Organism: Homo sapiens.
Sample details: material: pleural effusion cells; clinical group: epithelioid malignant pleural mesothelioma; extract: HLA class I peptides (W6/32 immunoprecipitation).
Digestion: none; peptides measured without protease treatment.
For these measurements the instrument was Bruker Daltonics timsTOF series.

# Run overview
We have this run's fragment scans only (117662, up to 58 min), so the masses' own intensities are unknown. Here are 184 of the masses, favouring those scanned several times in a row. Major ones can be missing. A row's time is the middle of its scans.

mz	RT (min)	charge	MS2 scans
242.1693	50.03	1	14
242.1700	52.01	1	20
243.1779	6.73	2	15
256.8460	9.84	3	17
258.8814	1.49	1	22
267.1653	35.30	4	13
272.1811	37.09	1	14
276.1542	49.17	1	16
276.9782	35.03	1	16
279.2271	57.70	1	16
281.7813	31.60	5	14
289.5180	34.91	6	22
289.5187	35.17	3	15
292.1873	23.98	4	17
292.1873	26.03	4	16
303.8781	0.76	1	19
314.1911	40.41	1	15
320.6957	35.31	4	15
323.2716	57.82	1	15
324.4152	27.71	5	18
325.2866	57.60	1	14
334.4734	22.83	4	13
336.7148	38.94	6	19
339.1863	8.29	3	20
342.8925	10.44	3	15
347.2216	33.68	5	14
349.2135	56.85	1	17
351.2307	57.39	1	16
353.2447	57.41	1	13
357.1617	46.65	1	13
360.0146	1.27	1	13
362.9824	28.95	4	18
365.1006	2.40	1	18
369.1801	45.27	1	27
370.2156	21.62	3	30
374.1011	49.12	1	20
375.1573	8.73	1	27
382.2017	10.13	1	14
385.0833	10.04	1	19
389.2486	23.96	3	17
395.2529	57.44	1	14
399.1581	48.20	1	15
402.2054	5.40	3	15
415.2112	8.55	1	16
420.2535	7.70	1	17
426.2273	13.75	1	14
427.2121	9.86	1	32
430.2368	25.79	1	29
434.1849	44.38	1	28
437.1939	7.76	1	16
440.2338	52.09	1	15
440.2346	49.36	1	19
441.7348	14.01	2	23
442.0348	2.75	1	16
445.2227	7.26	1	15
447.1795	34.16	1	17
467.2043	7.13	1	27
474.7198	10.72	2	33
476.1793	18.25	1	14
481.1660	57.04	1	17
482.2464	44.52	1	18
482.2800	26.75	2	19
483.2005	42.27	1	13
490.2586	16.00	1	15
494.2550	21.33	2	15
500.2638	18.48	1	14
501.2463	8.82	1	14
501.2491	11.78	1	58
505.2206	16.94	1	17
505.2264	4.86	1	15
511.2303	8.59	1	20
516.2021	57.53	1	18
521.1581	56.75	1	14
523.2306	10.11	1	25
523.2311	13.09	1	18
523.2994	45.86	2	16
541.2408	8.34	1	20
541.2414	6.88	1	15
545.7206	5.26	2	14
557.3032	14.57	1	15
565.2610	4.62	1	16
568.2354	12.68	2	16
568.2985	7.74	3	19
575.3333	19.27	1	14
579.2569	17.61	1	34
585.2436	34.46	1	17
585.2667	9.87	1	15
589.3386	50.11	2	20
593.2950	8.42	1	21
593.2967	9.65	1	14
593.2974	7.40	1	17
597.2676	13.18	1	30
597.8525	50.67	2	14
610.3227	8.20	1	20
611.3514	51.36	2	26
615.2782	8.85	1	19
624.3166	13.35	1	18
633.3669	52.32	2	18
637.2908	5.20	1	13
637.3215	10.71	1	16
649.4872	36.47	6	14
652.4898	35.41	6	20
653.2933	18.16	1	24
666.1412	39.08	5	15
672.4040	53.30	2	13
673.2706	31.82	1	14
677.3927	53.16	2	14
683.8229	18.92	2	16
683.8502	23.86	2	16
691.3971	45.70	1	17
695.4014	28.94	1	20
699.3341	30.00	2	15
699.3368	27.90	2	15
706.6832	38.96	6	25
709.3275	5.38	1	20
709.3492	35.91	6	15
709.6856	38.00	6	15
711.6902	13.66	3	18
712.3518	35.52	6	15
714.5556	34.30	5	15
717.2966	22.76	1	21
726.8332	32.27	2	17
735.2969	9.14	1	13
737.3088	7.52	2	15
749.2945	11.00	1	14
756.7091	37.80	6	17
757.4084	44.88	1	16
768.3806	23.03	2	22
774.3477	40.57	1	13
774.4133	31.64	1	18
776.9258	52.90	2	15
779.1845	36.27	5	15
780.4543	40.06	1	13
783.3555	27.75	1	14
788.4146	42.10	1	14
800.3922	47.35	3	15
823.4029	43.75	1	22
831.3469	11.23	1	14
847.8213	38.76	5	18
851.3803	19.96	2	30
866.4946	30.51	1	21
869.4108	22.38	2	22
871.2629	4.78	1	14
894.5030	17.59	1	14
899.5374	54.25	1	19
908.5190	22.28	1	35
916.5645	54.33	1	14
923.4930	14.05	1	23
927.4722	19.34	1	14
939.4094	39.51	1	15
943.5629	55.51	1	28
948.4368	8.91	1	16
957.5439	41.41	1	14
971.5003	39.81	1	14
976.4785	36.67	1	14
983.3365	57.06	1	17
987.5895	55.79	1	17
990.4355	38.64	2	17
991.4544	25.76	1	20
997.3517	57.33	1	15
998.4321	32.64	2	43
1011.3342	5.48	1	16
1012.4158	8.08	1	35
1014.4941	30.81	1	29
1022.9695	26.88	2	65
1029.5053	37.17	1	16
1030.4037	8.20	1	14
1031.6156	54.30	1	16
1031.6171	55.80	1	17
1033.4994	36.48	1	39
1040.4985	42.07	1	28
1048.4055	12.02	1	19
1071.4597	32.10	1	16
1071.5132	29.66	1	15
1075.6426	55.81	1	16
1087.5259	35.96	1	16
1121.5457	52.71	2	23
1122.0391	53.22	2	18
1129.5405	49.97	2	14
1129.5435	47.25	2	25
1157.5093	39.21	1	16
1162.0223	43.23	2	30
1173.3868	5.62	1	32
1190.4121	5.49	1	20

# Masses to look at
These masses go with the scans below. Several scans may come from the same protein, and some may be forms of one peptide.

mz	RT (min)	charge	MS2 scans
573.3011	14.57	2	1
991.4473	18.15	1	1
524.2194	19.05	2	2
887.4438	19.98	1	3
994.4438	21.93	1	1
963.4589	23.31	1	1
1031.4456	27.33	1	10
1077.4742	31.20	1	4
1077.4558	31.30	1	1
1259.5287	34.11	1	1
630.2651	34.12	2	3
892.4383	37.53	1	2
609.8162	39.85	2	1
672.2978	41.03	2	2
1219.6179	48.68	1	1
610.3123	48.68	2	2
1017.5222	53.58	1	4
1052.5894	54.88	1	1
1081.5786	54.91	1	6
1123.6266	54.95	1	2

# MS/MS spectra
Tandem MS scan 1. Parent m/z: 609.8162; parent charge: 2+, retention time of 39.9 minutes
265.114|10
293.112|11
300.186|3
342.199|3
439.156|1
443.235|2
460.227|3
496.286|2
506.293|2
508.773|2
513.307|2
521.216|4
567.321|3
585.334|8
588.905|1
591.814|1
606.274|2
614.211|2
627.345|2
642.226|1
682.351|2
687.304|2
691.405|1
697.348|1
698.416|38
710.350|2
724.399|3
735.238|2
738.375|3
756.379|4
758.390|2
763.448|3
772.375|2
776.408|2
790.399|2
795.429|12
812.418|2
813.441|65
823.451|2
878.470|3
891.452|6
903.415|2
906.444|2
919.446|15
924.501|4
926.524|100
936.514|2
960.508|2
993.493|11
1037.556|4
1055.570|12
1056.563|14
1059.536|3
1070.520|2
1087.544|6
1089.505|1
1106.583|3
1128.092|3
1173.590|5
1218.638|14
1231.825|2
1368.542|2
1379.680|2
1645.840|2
Peak annotations: [(265.114, "a(2)"), (293.112, "b(2)"), (300.186, "y(3)"), (460.227, "b(7) 2+"), (496.286, "internal LREP"), (521.216, "b(4)"), (567.321, "y(5)-H2O"), (585.334, "y(5)"), (698.416, "y(6)"), (790.399, "b(6)"), (795.429, "y(7)-H2O"), (813.441, "y(7)"), (891.452, "a(7)"), (919.446, "b(7)"), (926.524, "y(8)"), (1037.556, "y(9)-H2O"), (1055.570, "y(9)"), (1056.563, "y(9) M+1"), (1059.536, "a(9)"), (1070.520, "b(9)-NH3"), (1087.544, "b(9)"), (1218.638, "prec")]
Candidate: YELDLREPAL
Chance of being right: 99%
From: Ribosomal protein S6 kinase alpha-4 (RPS6KA4, O75676)
Probably co-isolated: LLDDAQRLLY (2+), giving b(3) 342.199, y(6) 763.448, b(7) 812.418, y(7) 878.470, y(8) 993.493, y(9) 1106.583

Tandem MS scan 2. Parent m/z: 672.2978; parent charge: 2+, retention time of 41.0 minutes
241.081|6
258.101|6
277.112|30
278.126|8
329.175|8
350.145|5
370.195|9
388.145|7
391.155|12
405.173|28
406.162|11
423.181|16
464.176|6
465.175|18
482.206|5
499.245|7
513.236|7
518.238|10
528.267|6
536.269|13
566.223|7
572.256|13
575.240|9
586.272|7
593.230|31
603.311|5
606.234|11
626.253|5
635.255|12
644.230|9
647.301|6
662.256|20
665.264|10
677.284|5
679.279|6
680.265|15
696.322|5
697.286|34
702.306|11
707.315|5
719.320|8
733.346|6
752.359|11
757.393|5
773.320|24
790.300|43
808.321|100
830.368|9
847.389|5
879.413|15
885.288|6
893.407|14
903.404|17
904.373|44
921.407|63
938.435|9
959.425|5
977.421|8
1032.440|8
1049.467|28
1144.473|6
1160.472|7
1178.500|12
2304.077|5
Peak annotations: [(258.101, "internal QE"), (277.112, "y(2)-H2O"), (329.175, "internal SQI"), (350.145, "b(3)"), (391.155, "internal FDQ"), (405.173, "y(3)-H2O"), (406.162, "y(3)-NH3"), (423.181, "y(3)"), (465.175, "b(4)"), (499.245, "internal QIQE"), (536.269, "y(4)"), (593.230, "b(5)"), (647.301, "y(5)-NH3"), (662.256, "b(6)-H2O"), (680.265, "b(6)"), (733.346, "y(6)-H2O"), (790.300, "b(7)-H2O"), (808.321, "b(7)"), (879.413, "y(7)"), (893.407, "a(8)"), (903.404, "b(8)-H2O"), (904.373, "b(8)-NH3"), (921.407, "b(8)"), (977.421, "y(8)-NH3"), (1032.440, "b(9)-NH3"), (1049.467, "b(9)"), (1160.472, "b(10)-H2O"), (1178.500, "b(10)")]
Candidate: AMFDQSQIQEF
Chance of being right: 99%
From: Myosin regulatory light chain 12A (MYL12A, P19105) (or a close relative)

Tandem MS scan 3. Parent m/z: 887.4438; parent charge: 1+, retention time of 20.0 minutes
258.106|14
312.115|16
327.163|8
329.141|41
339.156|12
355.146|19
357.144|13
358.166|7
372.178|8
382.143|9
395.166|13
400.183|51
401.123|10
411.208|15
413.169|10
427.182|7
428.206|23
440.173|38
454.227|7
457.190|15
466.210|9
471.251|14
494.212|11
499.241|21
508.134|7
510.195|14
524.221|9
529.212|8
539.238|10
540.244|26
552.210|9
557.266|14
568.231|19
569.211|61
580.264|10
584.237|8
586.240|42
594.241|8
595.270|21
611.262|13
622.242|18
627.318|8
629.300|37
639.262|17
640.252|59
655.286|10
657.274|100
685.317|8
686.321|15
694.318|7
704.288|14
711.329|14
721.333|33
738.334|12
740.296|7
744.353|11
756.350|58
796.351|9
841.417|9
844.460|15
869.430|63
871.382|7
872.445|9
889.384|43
Peak annotations: [(258.106, "b(2)"), (329.141, "b(3)"), (372.178, "a(4)"), (400.183, "b(4)"), (440.173, "b(5)-NH3"), (457.190, "b(5)"), (568.231, "b(6)-H2O"), (569.211, "b(6)-NH3"), (586.240, "b(6)"), (639.262, "b(7)-H2O"), (640.252, "b(7)-NH3"), (657.274, "b(7)"), (738.334, "b(8)-H2O"), (756.350, "b(8)"), (869.430, "prec-H2O")]
Candidate: QEAAGEAVL
Chance of being right: 99%
From: Tyrosine-protein kinase ABL1 (ABL1, P00519)

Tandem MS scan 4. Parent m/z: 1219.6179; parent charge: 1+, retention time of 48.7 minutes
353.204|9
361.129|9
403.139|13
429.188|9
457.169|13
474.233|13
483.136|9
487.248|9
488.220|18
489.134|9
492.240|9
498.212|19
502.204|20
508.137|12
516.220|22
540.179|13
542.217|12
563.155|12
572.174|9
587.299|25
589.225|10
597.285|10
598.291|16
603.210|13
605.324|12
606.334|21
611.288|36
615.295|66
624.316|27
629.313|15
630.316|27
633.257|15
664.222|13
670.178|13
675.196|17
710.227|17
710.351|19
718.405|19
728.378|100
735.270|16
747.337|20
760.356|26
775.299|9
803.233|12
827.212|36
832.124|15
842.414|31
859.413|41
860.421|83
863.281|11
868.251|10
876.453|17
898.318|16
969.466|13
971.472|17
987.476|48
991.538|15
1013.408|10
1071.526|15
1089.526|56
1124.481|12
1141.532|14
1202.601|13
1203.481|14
Peak annotations: [(403.139, "internal EDSA"), (474.233, "y(4)-H2O"), (492.240, "y(4)"), (502.204, "b(5)"), (587.299, "y(5)-H2O"), (597.285, "b(6)-H2O"), (605.324, "y(5)"), (615.295, "b(6)"), (710.351, "b(7)-H2O"), (718.405, "y(6)"), (728.378, "b(7)"), (859.413, "b(8)"), (876.453, "y(8)"), (969.466, "b(9)-H2O"), (987.476, "b(9)"), (991.538, "y(9)"), (1071.526, "b(10)-NH3"), (1202.601, "prec-NH3")]
Candidate: VEDSALLMQTL
Chance of being right: 98%
From: Melanoma-associated antigen D1 (MAGED1, Q9Y5V3)

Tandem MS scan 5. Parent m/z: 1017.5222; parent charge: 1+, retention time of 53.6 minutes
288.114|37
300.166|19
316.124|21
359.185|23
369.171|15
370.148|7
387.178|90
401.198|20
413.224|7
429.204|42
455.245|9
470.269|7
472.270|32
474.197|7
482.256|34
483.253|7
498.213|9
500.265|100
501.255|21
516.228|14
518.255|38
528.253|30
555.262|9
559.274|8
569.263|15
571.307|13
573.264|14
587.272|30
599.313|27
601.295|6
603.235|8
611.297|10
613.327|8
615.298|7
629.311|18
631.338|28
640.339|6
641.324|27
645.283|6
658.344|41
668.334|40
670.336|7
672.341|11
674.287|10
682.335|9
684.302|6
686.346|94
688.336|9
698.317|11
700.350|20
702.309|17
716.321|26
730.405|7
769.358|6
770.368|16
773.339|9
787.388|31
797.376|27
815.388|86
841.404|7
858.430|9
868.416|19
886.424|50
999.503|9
Peak annotations: [(288.114, "b(3)"), (300.166, "internal LW"), (316.124, "internal WE"), (359.185, "a(4)"), (369.171, "b(4)-H2O"), (387.178, "b(4)"), (429.204, "internal LWE"), (470.269, "internal AVLW"), (472.270, "a(5)"), (482.256, "b(5)-H2O"), (483.253, "b(5)-H2O M+1"), (500.265, "b(5)"), (518.255, "y(4)"), (613.327, "y(5)-H2O"), (631.338, "y(5)"), (658.344, "a(6)"), (668.334, "b(6)-H2O"), (686.346, "b(6)"), (730.405, "y(6)"), (787.388, "a(7)"), (797.376, "b(7)-H2O"), (815.388, "b(7)"), (858.430, "a(8)"), (868.416, "b(8)-H2O"), (886.424, "b(8)"), (999.503, "prec-H2O")]
Candidate: SEAVLWEAL
Chance of being right: 99%
From: Melanoma-associated antigen D1 (MAGED1, Q9Y5V3) (or a close relative)

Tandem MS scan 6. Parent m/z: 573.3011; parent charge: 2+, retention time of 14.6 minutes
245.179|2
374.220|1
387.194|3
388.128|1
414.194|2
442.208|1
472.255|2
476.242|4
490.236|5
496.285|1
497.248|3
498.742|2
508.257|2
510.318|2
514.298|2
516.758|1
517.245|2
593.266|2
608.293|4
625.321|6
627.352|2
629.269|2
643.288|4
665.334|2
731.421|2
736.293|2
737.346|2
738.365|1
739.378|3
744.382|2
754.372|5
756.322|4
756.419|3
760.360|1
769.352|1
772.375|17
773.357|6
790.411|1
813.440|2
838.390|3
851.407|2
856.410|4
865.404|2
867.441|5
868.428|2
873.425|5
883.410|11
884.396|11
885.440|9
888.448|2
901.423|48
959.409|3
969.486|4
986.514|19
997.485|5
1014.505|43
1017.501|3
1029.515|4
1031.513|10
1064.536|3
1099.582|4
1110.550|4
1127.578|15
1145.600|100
Peak annotations: [(245.179, "y(2)"), (374.220, "y(3)"), (388.128, "internal EEE"), (442.208, "b(7)-H2O 2+"), (496.285, "b(4)-H2O"), (497.248, "b(4)-NH3"), (498.742, "b(8)-H2O 2+"), (514.298, "b(4)"), (625.321, "b(5)-H2O"), (744.382, "a(6)"), (754.372, "b(6)-H2O"), (760.360, "y(6)"), (772.375, "b(6)"), (873.425, "a(7)"), (883.410, "b(7)-H2O"), (884.396, "b(7)-NH3"), (888.448, "y(7)"), (901.423, "b(7)"), (986.514, "a(8)"), (997.485, "b(8)-NH3"), (1014.505, "b(8)"), (1017.501, "y(8)"), (1145.600, "prec")]
Candidate: KEKQEEELL
Chance of being right: 99%
From: Terminal uridylyltransferase 7 (TUT7, Q5VYS8)

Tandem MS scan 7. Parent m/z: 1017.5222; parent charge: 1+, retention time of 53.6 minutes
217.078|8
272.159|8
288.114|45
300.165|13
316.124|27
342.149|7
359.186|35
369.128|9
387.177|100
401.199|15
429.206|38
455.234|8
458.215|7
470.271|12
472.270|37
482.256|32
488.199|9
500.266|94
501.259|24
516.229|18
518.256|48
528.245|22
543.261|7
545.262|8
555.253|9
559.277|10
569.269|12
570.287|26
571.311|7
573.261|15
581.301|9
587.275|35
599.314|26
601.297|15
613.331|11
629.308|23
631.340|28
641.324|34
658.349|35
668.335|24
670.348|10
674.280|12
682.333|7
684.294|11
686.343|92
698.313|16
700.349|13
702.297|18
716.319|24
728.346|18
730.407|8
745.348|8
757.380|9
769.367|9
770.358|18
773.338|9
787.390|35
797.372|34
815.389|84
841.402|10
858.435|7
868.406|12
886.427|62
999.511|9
Same precursor as scan 5 and at about the same time. Recurring here: scan 5's b(4), b(5), b(6), b(7), b(8), y(4), y(5) and y(6).
Peak annotations: [(217.078, "b(2)"), (288.114, "b(3)"), (300.165, "internal LW"), (316.124, "internal WE"), (359.186, "a(4)"), (387.177, "b(4)"), (429.206, "internal LWE"), (470.271, "internal AVLW"), (472.270, "a(5)"), (482.256, "b(5)-H2O"), (500.266, "b(5)"), (518.256, "y(4)"), (613.331, "y(5)-H2O"), (631.340, "y(5)"), (658.349, "a(6)"), (668.335, "b(6)-H2O"), (686.343, "b(6)"), (730.407, "y(6)"), (787.390, "a(7)"), (797.372, "b(7)-H2O"), (815.389, "b(7)"), (858.435, "a(8)"), (868.406, "b(8)-H2O"), (886.427, "b(8)"), (999.511, "prec-H2O")]
Candidate: SEAVLWEAL
Chance of being right: 99%
From: Melanoma-associated antigen D1 (MAGED1, Q9Y5V3) (or a close relative)

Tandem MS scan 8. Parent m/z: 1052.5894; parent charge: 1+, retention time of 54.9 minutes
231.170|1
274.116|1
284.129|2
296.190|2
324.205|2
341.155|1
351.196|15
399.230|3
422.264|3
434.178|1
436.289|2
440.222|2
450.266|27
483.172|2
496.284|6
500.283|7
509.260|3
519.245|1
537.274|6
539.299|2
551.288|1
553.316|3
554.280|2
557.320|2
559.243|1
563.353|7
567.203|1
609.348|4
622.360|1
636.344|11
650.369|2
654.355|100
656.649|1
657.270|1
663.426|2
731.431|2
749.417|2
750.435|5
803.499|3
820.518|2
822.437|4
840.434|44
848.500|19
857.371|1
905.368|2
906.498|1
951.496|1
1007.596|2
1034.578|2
Peak annotations: [(296.190, "internal PVV"), (341.155, "internal WPG"), (351.196, "internal PGPV"), (399.230, "b(3)"), (440.222, "internal VWPG"), (450.266, "internal PGPVV"), (496.284, "b(4)"), (500.283, "y(4)"), (553.316, "b(5)"), (557.320, "y(5)"), (622.360, "a(6)"), (650.369, "b(6)"), (654.355, "y(6)"), (731.431, "b(7)-H2O"), (749.417, "b(7)"), (840.434, "y(7)"), (848.500, "b(8)"), (1034.578, "prec-H2O")]
Candidate: IVWPGPVVW
Chance of being right: 99%
From: Melanoma-associated antigen D1 (MAGED1, Q9Y5V3)

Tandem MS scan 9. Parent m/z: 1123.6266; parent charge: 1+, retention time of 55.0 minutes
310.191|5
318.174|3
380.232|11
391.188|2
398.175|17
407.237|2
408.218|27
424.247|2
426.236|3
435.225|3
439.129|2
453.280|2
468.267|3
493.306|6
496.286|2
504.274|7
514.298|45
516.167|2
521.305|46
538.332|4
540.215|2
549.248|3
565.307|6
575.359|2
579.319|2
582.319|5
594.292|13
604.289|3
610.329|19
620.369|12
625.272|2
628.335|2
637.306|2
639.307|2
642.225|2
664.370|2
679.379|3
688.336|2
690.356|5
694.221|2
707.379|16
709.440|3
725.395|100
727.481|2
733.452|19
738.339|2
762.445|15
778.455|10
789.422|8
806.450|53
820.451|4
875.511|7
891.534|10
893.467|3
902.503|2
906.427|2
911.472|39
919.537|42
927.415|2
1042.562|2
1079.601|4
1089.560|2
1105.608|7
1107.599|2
Peak annotations: [(318.174, "y(2)"), (398.175, "internal WPN"), (408.218, "internal PNPV"), (424.247, "internal NPVI"), (496.286, "b(4)"), (514.298, "y(4)"), (521.305, "internal PNPVI"), (610.329, "b(5)"), (628.335, "y(5)"), (679.379, "a(6)"), (690.356, "b(6)-NH3"), (707.379, "b(6)"), (725.395, "y(6)"), (778.455, "a(7)"), (789.422, "b(7)-NH3"), (806.450, "b(7)"), (891.534, "a(8)"), (902.503, "b(8)-NH3"), (911.472, "y(7)"), (919.537, "b(8)"), (1105.608, "prec-H2O")]
Candidate: VIWPNPVIW
Chance of being right: 98%
From: Melanoma-associated antigen D1 (MAGED1, Q9Y5V3)

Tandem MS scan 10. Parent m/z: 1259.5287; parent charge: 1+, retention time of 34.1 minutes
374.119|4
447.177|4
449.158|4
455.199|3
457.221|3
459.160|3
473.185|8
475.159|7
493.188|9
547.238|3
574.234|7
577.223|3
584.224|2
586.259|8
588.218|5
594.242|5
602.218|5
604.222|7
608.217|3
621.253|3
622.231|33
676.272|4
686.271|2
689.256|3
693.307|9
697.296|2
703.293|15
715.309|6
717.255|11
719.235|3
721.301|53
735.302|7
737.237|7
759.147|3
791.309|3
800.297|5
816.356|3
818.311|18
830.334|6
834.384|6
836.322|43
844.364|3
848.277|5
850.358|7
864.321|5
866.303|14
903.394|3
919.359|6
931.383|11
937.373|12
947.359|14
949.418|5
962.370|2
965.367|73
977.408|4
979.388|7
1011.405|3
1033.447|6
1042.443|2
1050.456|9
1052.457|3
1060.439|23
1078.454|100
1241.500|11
Peak annotations: [(374.119, "internal DEE"), (457.221, "internal VDEL"), (473.185, "internal DEEV"), (475.159, "internal TDEE"), (493.188, "b(4)"), (594.242, "a(5)"), (604.222, "b(5)-H2O"), (622.231, "b(5)"), (693.307, "a(6)"), (703.293, "b(6)-H2O"), (721.301, "b(6)"), (818.311, "b(7)-H2O"), (836.322, "b(7)"), (937.373, "a(8)"), (947.359, "b(8)-H2O"), (965.367, "b(8)"), (1011.405, "y(8)"), (1050.456, "a(9)"), (1060.439, "b(9)-H2O"), (1078.454, "b(9)"), (1241.500, "prec-H2O")]
Candidate: FTDEEVDELY
Chance of being right: 99%
From: Myosin regulatory light chain 12A (MYL12A, P19105) (or a close relative)

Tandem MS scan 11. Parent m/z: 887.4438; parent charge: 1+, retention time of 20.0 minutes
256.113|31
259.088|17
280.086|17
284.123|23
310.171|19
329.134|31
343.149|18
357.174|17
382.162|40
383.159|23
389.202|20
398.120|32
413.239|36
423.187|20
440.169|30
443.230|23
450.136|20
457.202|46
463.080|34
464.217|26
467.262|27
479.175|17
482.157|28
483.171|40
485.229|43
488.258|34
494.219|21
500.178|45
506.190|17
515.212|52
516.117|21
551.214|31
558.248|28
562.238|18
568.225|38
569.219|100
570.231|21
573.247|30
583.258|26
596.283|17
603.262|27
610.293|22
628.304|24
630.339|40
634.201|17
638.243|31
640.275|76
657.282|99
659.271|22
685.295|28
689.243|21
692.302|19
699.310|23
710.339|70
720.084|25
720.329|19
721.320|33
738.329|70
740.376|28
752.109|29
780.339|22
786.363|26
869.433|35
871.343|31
Same precursor as scan 3 and at about the same time. The peaks in common include that scan's b(3), b(5) and b(7).
Peak annotations: [(329.134, "b(3)"), (357.174, "internal GEAV"), (382.162, "b(4)-H2O"), (383.159, "b(4)-NH3"), (413.239, "y(4)-H2O"), (440.169, "b(5)-NH3"), (457.202, "b(5)"), (488.258, "y(5)"), (568.225, "b(6)-H2O"), (569.219, "b(6)-NH3"), (570.231, "b(6)-NH3 M+1"), (630.339, "y(7)"), (640.275, "b(7)-NH3"), (657.282, "b(7)"), (738.329, "b(8)-H2O"), (869.433, "prec-H2O")]
Candidate: QEAAGEAVL
Chance of being right: 99%
From: Tyrosine-protein kinase ABL1 (ABL1, P00519)

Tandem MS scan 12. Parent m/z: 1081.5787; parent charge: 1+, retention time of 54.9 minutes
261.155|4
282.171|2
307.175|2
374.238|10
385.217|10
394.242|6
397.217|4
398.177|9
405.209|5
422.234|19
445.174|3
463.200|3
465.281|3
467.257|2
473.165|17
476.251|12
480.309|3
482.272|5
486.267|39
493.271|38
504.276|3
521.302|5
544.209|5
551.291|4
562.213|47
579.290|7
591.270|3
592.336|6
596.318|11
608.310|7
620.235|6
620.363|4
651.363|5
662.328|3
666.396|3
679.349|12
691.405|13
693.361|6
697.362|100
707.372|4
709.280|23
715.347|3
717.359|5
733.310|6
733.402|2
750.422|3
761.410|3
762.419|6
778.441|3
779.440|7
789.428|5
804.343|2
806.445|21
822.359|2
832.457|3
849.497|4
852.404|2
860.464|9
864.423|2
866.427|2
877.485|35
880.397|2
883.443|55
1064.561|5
Peak annotations: [(385.217, "b(3)"), (398.177, "internal WPN"), (422.234, "internal PNPL"), (482.272, "b(4)"), (486.267, "y(4)"), (493.271, "internal PNPLA"), (579.290, "b(5)-NH3"), (596.318, "b(5)"), (693.361, "b(6)"), (697.362, "y(6)"), (789.428, "b(7)-NH3"), (806.445, "b(7)"), (849.497, "a(8)"), (860.464, "b(8)-NH3"), (866.427, "y(7)-NH3"), (877.485, "b(8)"), (883.443, "y(7)"), (1064.561, "prec-NH3")]
Candidate: VVWPNPLAW
Chance of being right: 99%
From: Melanoma-associated antigen D1 (MAGED1, Q9Y5V3)

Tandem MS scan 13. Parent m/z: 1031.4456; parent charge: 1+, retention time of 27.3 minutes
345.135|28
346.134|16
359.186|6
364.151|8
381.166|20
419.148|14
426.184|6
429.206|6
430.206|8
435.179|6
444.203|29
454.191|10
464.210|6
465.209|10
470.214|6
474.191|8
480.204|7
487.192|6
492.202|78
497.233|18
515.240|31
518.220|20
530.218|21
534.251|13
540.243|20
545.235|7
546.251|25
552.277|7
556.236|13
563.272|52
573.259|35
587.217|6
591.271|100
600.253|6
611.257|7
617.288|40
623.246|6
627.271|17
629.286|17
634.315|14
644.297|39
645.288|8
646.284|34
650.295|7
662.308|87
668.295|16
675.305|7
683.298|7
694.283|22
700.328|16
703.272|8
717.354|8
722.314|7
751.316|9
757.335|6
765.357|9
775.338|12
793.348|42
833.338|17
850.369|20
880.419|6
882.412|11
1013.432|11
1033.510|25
Peak annotations: [(345.135, "internal SEQ"), (364.151, "b(3)"), (430.206, "internal QVAM"), (444.203, "internal SEQV"), (464.210, "a(4)"), (474.191, "b(4)-H2O"), (492.202, "b(4)"), (540.243, "y(5)"), (563.272, "a(5)"), (573.259, "b(5)-H2O"), (591.271, "b(5)"), (634.315, "a(6)"), (644.297, "b(6)-H2O"), (645.288, "b(6)-NH3"), (662.308, "b(6)"), (668.295, "y(6)"), (765.357, "a(7)"), (775.338, "b(7)-H2O"), (793.348, "b(7)"), (833.338, "b(8)-NH3"), (850.369, "b(8)"), (1013.432, "prec-H2O")]
Candidate: FSEQVAMGY
Chance of being right: 99%
From: Protein RCC2 (RCC2, Q9P258)

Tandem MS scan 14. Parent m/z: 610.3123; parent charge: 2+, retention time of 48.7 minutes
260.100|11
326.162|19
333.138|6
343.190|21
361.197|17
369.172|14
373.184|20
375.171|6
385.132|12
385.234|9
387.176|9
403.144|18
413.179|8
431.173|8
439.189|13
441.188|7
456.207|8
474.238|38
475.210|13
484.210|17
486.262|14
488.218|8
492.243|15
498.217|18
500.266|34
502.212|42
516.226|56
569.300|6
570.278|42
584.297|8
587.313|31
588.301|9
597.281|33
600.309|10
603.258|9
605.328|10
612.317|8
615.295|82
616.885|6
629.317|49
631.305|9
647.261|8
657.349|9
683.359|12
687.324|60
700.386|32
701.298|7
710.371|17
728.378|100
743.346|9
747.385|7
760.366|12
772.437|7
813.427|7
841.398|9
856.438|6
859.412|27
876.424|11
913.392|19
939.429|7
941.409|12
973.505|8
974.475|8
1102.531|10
The same neutral mass as scan 4, at another charge and at about the same time. Shared peaks include that scan's b(5), b(6), b(7), b(8), y(4) and y(5).
Peak annotations: [(260.100, "internal MQ"), (343.190, "y(3)-H2O"), (373.184, "internal LMQ"), (403.144, "internal EDSA"), (431.173, "b(4)"), (474.238, "y(4)-H2O"), (475.210, "y(4)-NH3"), (492.243, "y(4)"), (502.212, "b(5)"), (587.313, "y(5)-H2O"), (588.301, "y(5)-NH3"), (597.281, "b(6)-H2O"), (605.328, "y(5)"), (615.295, "b(6)"), (700.386, "a(7)"), (710.371, "b(7)-H2O"), (728.378, "b(7)"), (841.398, "b(8)-H2O"), (859.412, "b(8)"), (973.505, "y(9)-H2O"), (974.475, "y(9)-NH3"), (1102.531, "y(10)-H2O")]
Candidate: VEDSALLMQTL
Chance of being right: 99%
From: Melanoma-associated antigen D1 (MAGED1, Q9Y5V3)

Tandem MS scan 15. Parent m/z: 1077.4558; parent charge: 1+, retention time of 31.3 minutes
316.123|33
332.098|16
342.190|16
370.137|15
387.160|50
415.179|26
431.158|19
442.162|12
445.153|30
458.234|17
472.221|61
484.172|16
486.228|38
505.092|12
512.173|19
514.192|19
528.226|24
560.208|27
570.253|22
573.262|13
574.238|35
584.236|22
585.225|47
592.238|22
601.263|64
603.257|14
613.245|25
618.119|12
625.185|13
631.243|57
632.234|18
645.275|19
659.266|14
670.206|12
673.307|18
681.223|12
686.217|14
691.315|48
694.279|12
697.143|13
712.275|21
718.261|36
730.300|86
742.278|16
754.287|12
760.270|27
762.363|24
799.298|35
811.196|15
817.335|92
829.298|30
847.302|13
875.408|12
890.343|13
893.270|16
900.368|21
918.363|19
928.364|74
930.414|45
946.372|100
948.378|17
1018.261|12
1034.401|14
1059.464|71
Peak annotations: [(316.123, "b(2)"), (387.160, "b(3)"), (415.179, "internal EAVD"), (458.234, "a(4)"), (486.228, "b(4)"), (573.262, "a(5)"), (574.238, "y(5)-H2O"), (592.238, "y(5)"), (601.263, "b(5)"), (673.307, "y(6)-H2O"), (691.315, "y(6)"), (712.275, "b(6)-H2O"), (730.300, "b(6)"), (762.363, "y(7)"), (799.298, "b(7)-H2O"), (817.335, "b(7)"), (928.364, "b(8)-H2O"), (946.372, "b(8)"), (1059.464, "prec-H2O")]
Candidate: WEAVDESEL
Chance of being right: 99%
From: U2 snRNP-associated SURP motif-containing protein (U2SURP, O15042)

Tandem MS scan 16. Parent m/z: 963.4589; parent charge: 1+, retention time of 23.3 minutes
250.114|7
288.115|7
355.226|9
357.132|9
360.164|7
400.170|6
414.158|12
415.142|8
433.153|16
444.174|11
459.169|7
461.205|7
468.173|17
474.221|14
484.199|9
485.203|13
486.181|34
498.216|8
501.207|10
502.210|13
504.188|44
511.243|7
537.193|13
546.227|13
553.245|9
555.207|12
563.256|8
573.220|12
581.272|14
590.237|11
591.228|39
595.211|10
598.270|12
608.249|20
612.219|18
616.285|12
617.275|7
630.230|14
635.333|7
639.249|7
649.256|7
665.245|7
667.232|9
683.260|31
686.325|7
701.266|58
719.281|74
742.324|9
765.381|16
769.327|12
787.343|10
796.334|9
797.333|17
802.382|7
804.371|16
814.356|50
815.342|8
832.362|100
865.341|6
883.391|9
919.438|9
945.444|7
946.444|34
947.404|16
Peak annotations: [(288.115, "internal SEA"), (355.226, "y(3)-H2O"), (415.142, "b(4)-H2O"), (433.153, "b(4)"), (486.181, "b(5)-H2O"), (504.188, "b(5)"), (573.220, "b(6)-H2O"), (591.228, "b(6)"), (701.266, "b(7)-H2O"), (719.281, "b(7)"), (804.371, "a(8)"), (814.356, "b(8)-H2O"), (815.342, "b(8)-NH3"), (832.362, "b(8)"), (945.444, "prec-H2O"), (946.444, "prec-NH3")]
Candidate: SESEASQIL
Chance of being right: 99%
From: Ribosomal protein S6 kinase alpha-4 (RPS6KA4, O75676)

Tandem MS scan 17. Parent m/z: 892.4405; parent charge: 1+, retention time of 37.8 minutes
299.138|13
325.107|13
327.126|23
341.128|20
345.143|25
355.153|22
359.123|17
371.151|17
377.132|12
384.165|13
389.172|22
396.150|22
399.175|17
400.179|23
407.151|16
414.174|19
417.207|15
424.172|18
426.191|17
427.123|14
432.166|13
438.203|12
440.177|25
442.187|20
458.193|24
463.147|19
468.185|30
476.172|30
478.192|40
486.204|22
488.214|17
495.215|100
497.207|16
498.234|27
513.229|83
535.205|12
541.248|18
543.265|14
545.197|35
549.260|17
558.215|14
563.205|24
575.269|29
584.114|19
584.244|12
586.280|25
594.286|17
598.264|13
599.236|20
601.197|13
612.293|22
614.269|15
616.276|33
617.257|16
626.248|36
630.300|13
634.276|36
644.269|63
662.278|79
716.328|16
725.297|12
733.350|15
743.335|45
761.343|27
Peak annotations: [(327.126, "b(4)-H2O"), (345.143, "b(4)"), (417.207, "internal MSVV"), (476.172, "b(5)"), (535.205, "a(6)"), (545.197, "b(6)-H2O"), (563.205, "b(6)"), (634.276, "a(7)"), (644.269, "b(7)-H2O"), (662.278, "b(7)"), (733.350, "a(8)"), (743.335, "b(8)-H2O"), (761.343, "b(8)")]
Candidate: GESAMSVVL
Chance of being right: 99%
From: Sec1 family domain-containing protein 2 (SCFD2, Q8WU76)

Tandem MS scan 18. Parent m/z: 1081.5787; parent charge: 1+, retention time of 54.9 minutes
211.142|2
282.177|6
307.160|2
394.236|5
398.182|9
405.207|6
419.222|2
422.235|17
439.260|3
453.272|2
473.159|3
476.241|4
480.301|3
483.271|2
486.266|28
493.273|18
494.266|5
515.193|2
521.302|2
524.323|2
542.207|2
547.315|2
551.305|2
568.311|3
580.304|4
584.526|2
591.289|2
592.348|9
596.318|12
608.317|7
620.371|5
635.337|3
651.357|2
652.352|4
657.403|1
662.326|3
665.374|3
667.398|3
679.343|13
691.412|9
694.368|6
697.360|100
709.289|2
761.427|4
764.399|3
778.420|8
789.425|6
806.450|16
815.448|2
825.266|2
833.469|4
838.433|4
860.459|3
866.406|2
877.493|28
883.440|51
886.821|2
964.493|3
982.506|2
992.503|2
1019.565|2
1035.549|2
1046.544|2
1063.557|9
The same precursor as scan 12 and at about the same time. The peaks in common include scan 12's b(5), b(7), b(8), y(4), y(6) and y(7).
Peak annotations: [(211.142, "internal PL"), (282.177, "internal PLA"), (398.182, "internal WPN"), (422.235, "internal PNPL"), (486.266, "y(4)"), (493.273, "internal PNPLA"), (596.318, "b(5)"), (697.360, "y(6)"), (789.425, "b(7)-NH3"), (806.450, "b(7)"), (860.459, "b(8)-NH3"), (866.406, "y(7)-NH3"), (877.493, "b(8)"), (883.440, "y(7)"), (982.506, "y(8)"), (1063.557, "prec-H2O")]
Candidate: VVWPNPLAW
Chance of being right: 99%
From: Melanoma-associated antigen D1 (MAGED1, Q9Y5V3)

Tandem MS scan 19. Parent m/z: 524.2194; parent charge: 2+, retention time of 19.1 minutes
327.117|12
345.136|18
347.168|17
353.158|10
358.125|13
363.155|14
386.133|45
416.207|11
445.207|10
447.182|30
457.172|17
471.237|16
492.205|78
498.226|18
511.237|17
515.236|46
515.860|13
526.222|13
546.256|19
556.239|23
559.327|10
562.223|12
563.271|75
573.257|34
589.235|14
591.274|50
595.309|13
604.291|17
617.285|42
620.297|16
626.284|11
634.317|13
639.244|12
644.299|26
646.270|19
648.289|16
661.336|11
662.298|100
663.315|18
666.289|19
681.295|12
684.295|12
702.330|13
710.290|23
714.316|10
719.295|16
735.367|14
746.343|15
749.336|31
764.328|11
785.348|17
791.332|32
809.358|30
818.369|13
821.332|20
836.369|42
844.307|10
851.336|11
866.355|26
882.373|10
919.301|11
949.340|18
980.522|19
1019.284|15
Relative to scan 13, this peptide measures about 15.99 Da heavier. Shared peaks include that scan's b(4), b(5) and b(6). Moved by the same mass: scan 13's b(8) to 866.355, y(5) to 556.239, y(6) to 684.295.
Peak annotations: [(345.136, "internal SEQ"), (386.133, "y(3)"), (457.172, "y(4)"), (492.205, "b(4)"), (556.239, "y(5)"), (563.271, "a(5)"), (573.257, "b(5)-H2O"), (591.274, "b(5)"), (620.297, "y(6)-CH4SO"), (634.317, "a(6)"), (644.299, "b(6)-H2O"), (662.298, "b(6)"), (684.295, "y(6)"), (749.336, "y(7)-CH4SO"), (791.332, "b(7)-H2O"), (836.369, "y(8)-CH4SO"), (866.355, "b(8)"), (882.373, "y(8)-H2O")]
Candidate: FSEQVAM(+15.99)GY
Chance of being right: 99%
From: Protein RCC2 (RCC2, Q9P258)

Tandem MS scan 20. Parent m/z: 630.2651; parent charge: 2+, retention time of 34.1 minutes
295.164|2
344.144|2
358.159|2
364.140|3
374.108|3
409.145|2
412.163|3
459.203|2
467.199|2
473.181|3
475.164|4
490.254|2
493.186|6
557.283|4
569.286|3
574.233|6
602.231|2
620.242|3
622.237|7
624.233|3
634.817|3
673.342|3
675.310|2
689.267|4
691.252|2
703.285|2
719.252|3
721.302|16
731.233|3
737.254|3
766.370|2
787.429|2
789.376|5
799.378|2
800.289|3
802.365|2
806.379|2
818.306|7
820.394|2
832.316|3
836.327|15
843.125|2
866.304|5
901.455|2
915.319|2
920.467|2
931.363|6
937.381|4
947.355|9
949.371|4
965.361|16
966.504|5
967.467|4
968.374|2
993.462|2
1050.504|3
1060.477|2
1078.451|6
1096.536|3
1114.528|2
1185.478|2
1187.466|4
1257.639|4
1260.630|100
Same neutral mass as scan 10, in a different charge state and at about the same time. Recurring here: scan 10's b(4), b(5), b(6), b(7), b(8) and b(9).
Peak annotations: [(295.164, "y(2)"), (344.144, "internal EVD"), (358.159, "internal EEV"), (364.140, "b(3)"), (473.181, "internal DEEV"), (475.164, "b(4)-H2O"), (493.186, "b(4)"), (622.237, "b(5)"), (703.285, "b(6)-H2O"), (721.302, "b(6)"), (818.306, "b(7)-H2O"), (836.327, "b(7)"), (937.381, "a(8)"), (947.355, "b(8)-H2O"), (965.361, "b(8)"), (1078.451, "b(9)")]
Candidate: FTDEEVDELY
Chance of being right: 99%
From: Myosin regulatory light chain 12A (MYL12A, P19105) (or a close relative)

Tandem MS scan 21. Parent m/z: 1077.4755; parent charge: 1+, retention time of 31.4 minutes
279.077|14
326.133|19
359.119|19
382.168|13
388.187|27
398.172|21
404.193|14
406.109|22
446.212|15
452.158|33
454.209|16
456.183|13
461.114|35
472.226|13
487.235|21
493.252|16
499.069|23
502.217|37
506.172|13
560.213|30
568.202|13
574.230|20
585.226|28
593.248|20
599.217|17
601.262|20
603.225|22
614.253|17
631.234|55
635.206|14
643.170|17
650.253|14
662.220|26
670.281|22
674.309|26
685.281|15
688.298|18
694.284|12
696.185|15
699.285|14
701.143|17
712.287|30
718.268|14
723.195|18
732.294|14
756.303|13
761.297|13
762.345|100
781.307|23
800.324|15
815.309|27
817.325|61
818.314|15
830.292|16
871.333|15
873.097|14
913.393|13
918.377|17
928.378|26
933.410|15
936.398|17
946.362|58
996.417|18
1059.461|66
Same precursor as scan 15 and at about the same time. The peaks in common include scan 15's b(5), b(7), b(8) and y(7).
Peak annotations: [(574.230, "y(5)-H2O"), (601.262, "b(5)"), (712.287, "b(6)-H2O"), (762.345, "y(7)"), (817.325, "b(7)"), (918.377, "a(8)"), (928.378, "b(8)-H2O"), (946.362, "b(8)"), (1059.461, "prec-H2O")]
Candidate: WEAVDESEL
Chance of being right: 90%
From: U2 snRNP-associated SURP motif-containing protein (U2SURP, O15042)

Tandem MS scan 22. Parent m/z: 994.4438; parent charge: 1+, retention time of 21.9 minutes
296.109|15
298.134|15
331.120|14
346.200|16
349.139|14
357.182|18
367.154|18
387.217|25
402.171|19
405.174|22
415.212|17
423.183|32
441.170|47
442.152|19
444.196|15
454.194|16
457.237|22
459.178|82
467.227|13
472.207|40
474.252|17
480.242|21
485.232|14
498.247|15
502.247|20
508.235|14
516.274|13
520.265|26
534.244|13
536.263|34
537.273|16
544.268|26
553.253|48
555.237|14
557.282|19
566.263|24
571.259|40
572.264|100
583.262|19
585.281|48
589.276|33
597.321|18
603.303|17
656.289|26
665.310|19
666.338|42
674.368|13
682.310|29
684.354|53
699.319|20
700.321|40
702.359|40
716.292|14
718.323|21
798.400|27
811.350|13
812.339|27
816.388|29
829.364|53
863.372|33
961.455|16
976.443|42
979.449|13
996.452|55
Compared with scan 2, the neutral mass is about 349.14 Da lighter. The peaks in common include scan 2's y(3) and y(4). Moved by the same mass: scan 2's b(6) to 331.120 (b(3) here), b(7) to 459.178 (b(4) here), b(8) to 572.264 (b(5) here), b(9) to 700.321 (b(6) here), b(10) to 829.364 (b(7) here).
Peak annotations: [(331.120, "b(3)"), (405.174, "y(3)-H2O"), (423.183, "y(3)"), (441.170, "b(4)-H2O"), (442.152, "b(4)-NH3"), (457.237, "internal QSQI"), (459.178, "b(4)"), (536.263, "y(4)"), (537.273, "y(4) M+1"), (544.268, "a(5)"), (555.237, "b(5)-NH3"), (572.264, "b(5)"), (682.310, "b(6)-H2O"), (700.321, "b(6)"), (811.350, "b(7)-H2O"), (812.339, "b(7)-NH3"), (829.364, "b(7)"), (976.443, "prec-H2O")]
Candidate: DQSQIQEF
Chance of being right: 95%
From: Myosin regulatory light chain 12A (MYL12A, P19105) (or a close relative)

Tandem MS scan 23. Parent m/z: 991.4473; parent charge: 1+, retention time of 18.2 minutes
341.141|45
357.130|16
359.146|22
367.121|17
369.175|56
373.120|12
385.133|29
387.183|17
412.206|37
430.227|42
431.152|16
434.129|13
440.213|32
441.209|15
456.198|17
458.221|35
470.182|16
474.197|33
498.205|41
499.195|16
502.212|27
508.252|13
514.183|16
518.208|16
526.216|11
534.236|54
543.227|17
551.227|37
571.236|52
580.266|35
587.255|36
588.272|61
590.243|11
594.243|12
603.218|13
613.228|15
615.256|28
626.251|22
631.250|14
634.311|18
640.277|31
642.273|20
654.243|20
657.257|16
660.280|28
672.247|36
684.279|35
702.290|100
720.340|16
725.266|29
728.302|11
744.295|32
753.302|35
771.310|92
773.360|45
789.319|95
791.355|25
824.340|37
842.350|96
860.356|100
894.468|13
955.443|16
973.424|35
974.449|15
Peak annotations: [(359.146, "b(4)"), (387.183, "y(4)-H2O"), (430.227, "a(5)"), (440.213, "b(5)-H2O"), (441.209, "b(5)-H2O M+1"), (458.221, "b(5)"), (534.236, "y(5)"), (587.255, "b(6)"), (684.279, "b(7)-H2O"), (702.290, "b(7)"), (720.340, "y(7)"), (771.310, "b(8)-H2O"), (773.360, "y(8)-H2O"), (789.319, "b(8)"), (842.350, "b(9)-H2O"), (860.356, "b(9)"), (973.424, "prec-H2O")]
Candidate: AEASVEDSAL
Chance of being right: 99%
From: Melanoma-associated antigen D1 (MAGED1, Q9Y5V3)

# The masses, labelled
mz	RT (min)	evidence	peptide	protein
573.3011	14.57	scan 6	KEKQEEELL	TUT7
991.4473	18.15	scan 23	AEASVEDSAL	MAGED1
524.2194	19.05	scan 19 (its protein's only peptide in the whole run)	FSEQVAM(+15.99)GY	RCC2 (rests on one peptide)
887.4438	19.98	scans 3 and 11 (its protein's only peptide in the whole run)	QEAAGEAVL	ABL1 (rests on one peptide)
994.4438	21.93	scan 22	DQSQIQEF	MYL12A (or a close relative)
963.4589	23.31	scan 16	SESEASQIL	RPS6KA4
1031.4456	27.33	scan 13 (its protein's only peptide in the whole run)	FSEQVAMGY	RCC2 (rests on one peptide)
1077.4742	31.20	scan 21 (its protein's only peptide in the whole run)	WEAVDESEL	U2SURP (rests on one peptide)
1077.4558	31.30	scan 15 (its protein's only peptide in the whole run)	WEAVDESEL	U2SURP (rests on one peptide)
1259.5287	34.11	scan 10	FTDEEVDELY	MYL12A (or a close relative)
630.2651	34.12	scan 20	FTDEEVDELY	MYL12A (or a close relative)
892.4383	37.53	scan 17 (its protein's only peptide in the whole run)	GESAMSVVL	SCFD2 (rests on one peptide)
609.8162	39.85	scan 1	YELDLREPAL	RPS6KA4
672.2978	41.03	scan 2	AMFDQSQIQEF	MYL12A (or a close relative)
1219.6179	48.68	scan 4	VEDSALLMQTL	MAGED1
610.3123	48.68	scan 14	VEDSALLMQTL	MAGED1
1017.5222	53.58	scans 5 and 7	SEAVLWEAL	MAGED1 (or a close relative)
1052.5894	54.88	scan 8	IVWPGPVVW	MAGED1
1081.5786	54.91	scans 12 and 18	VVWPNPLAW	MAGED1
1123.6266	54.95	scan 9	VIWPNPVIW	MAGED1

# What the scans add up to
- Scans 1 and 16: 2 peptides of Ribosomal protein S6 kinase alpha-4 (RPS6KA4, O75676). These scans cover residues 408-417 and 502-510 of its 772 residues.
- Scans 2, 10, 20 and 22: 3 peptides of Myosin regulatory light chain 12A (MYL12A, P19105). These scans cover residues 23-33 and 133-142 of its 171 residues. Each could also come from a close relative.
- Scans 4, 5, 7, 8, 9, 12, 14, 18 and 23: 6 peptides of Melanoma-associated antigen D1 (MAGED1, Q9Y5V3). These scans cover residues 16-30, 342-350, 360-374 and 578-586 of its 778 residues. 1 of the peptides could also come from a close relative.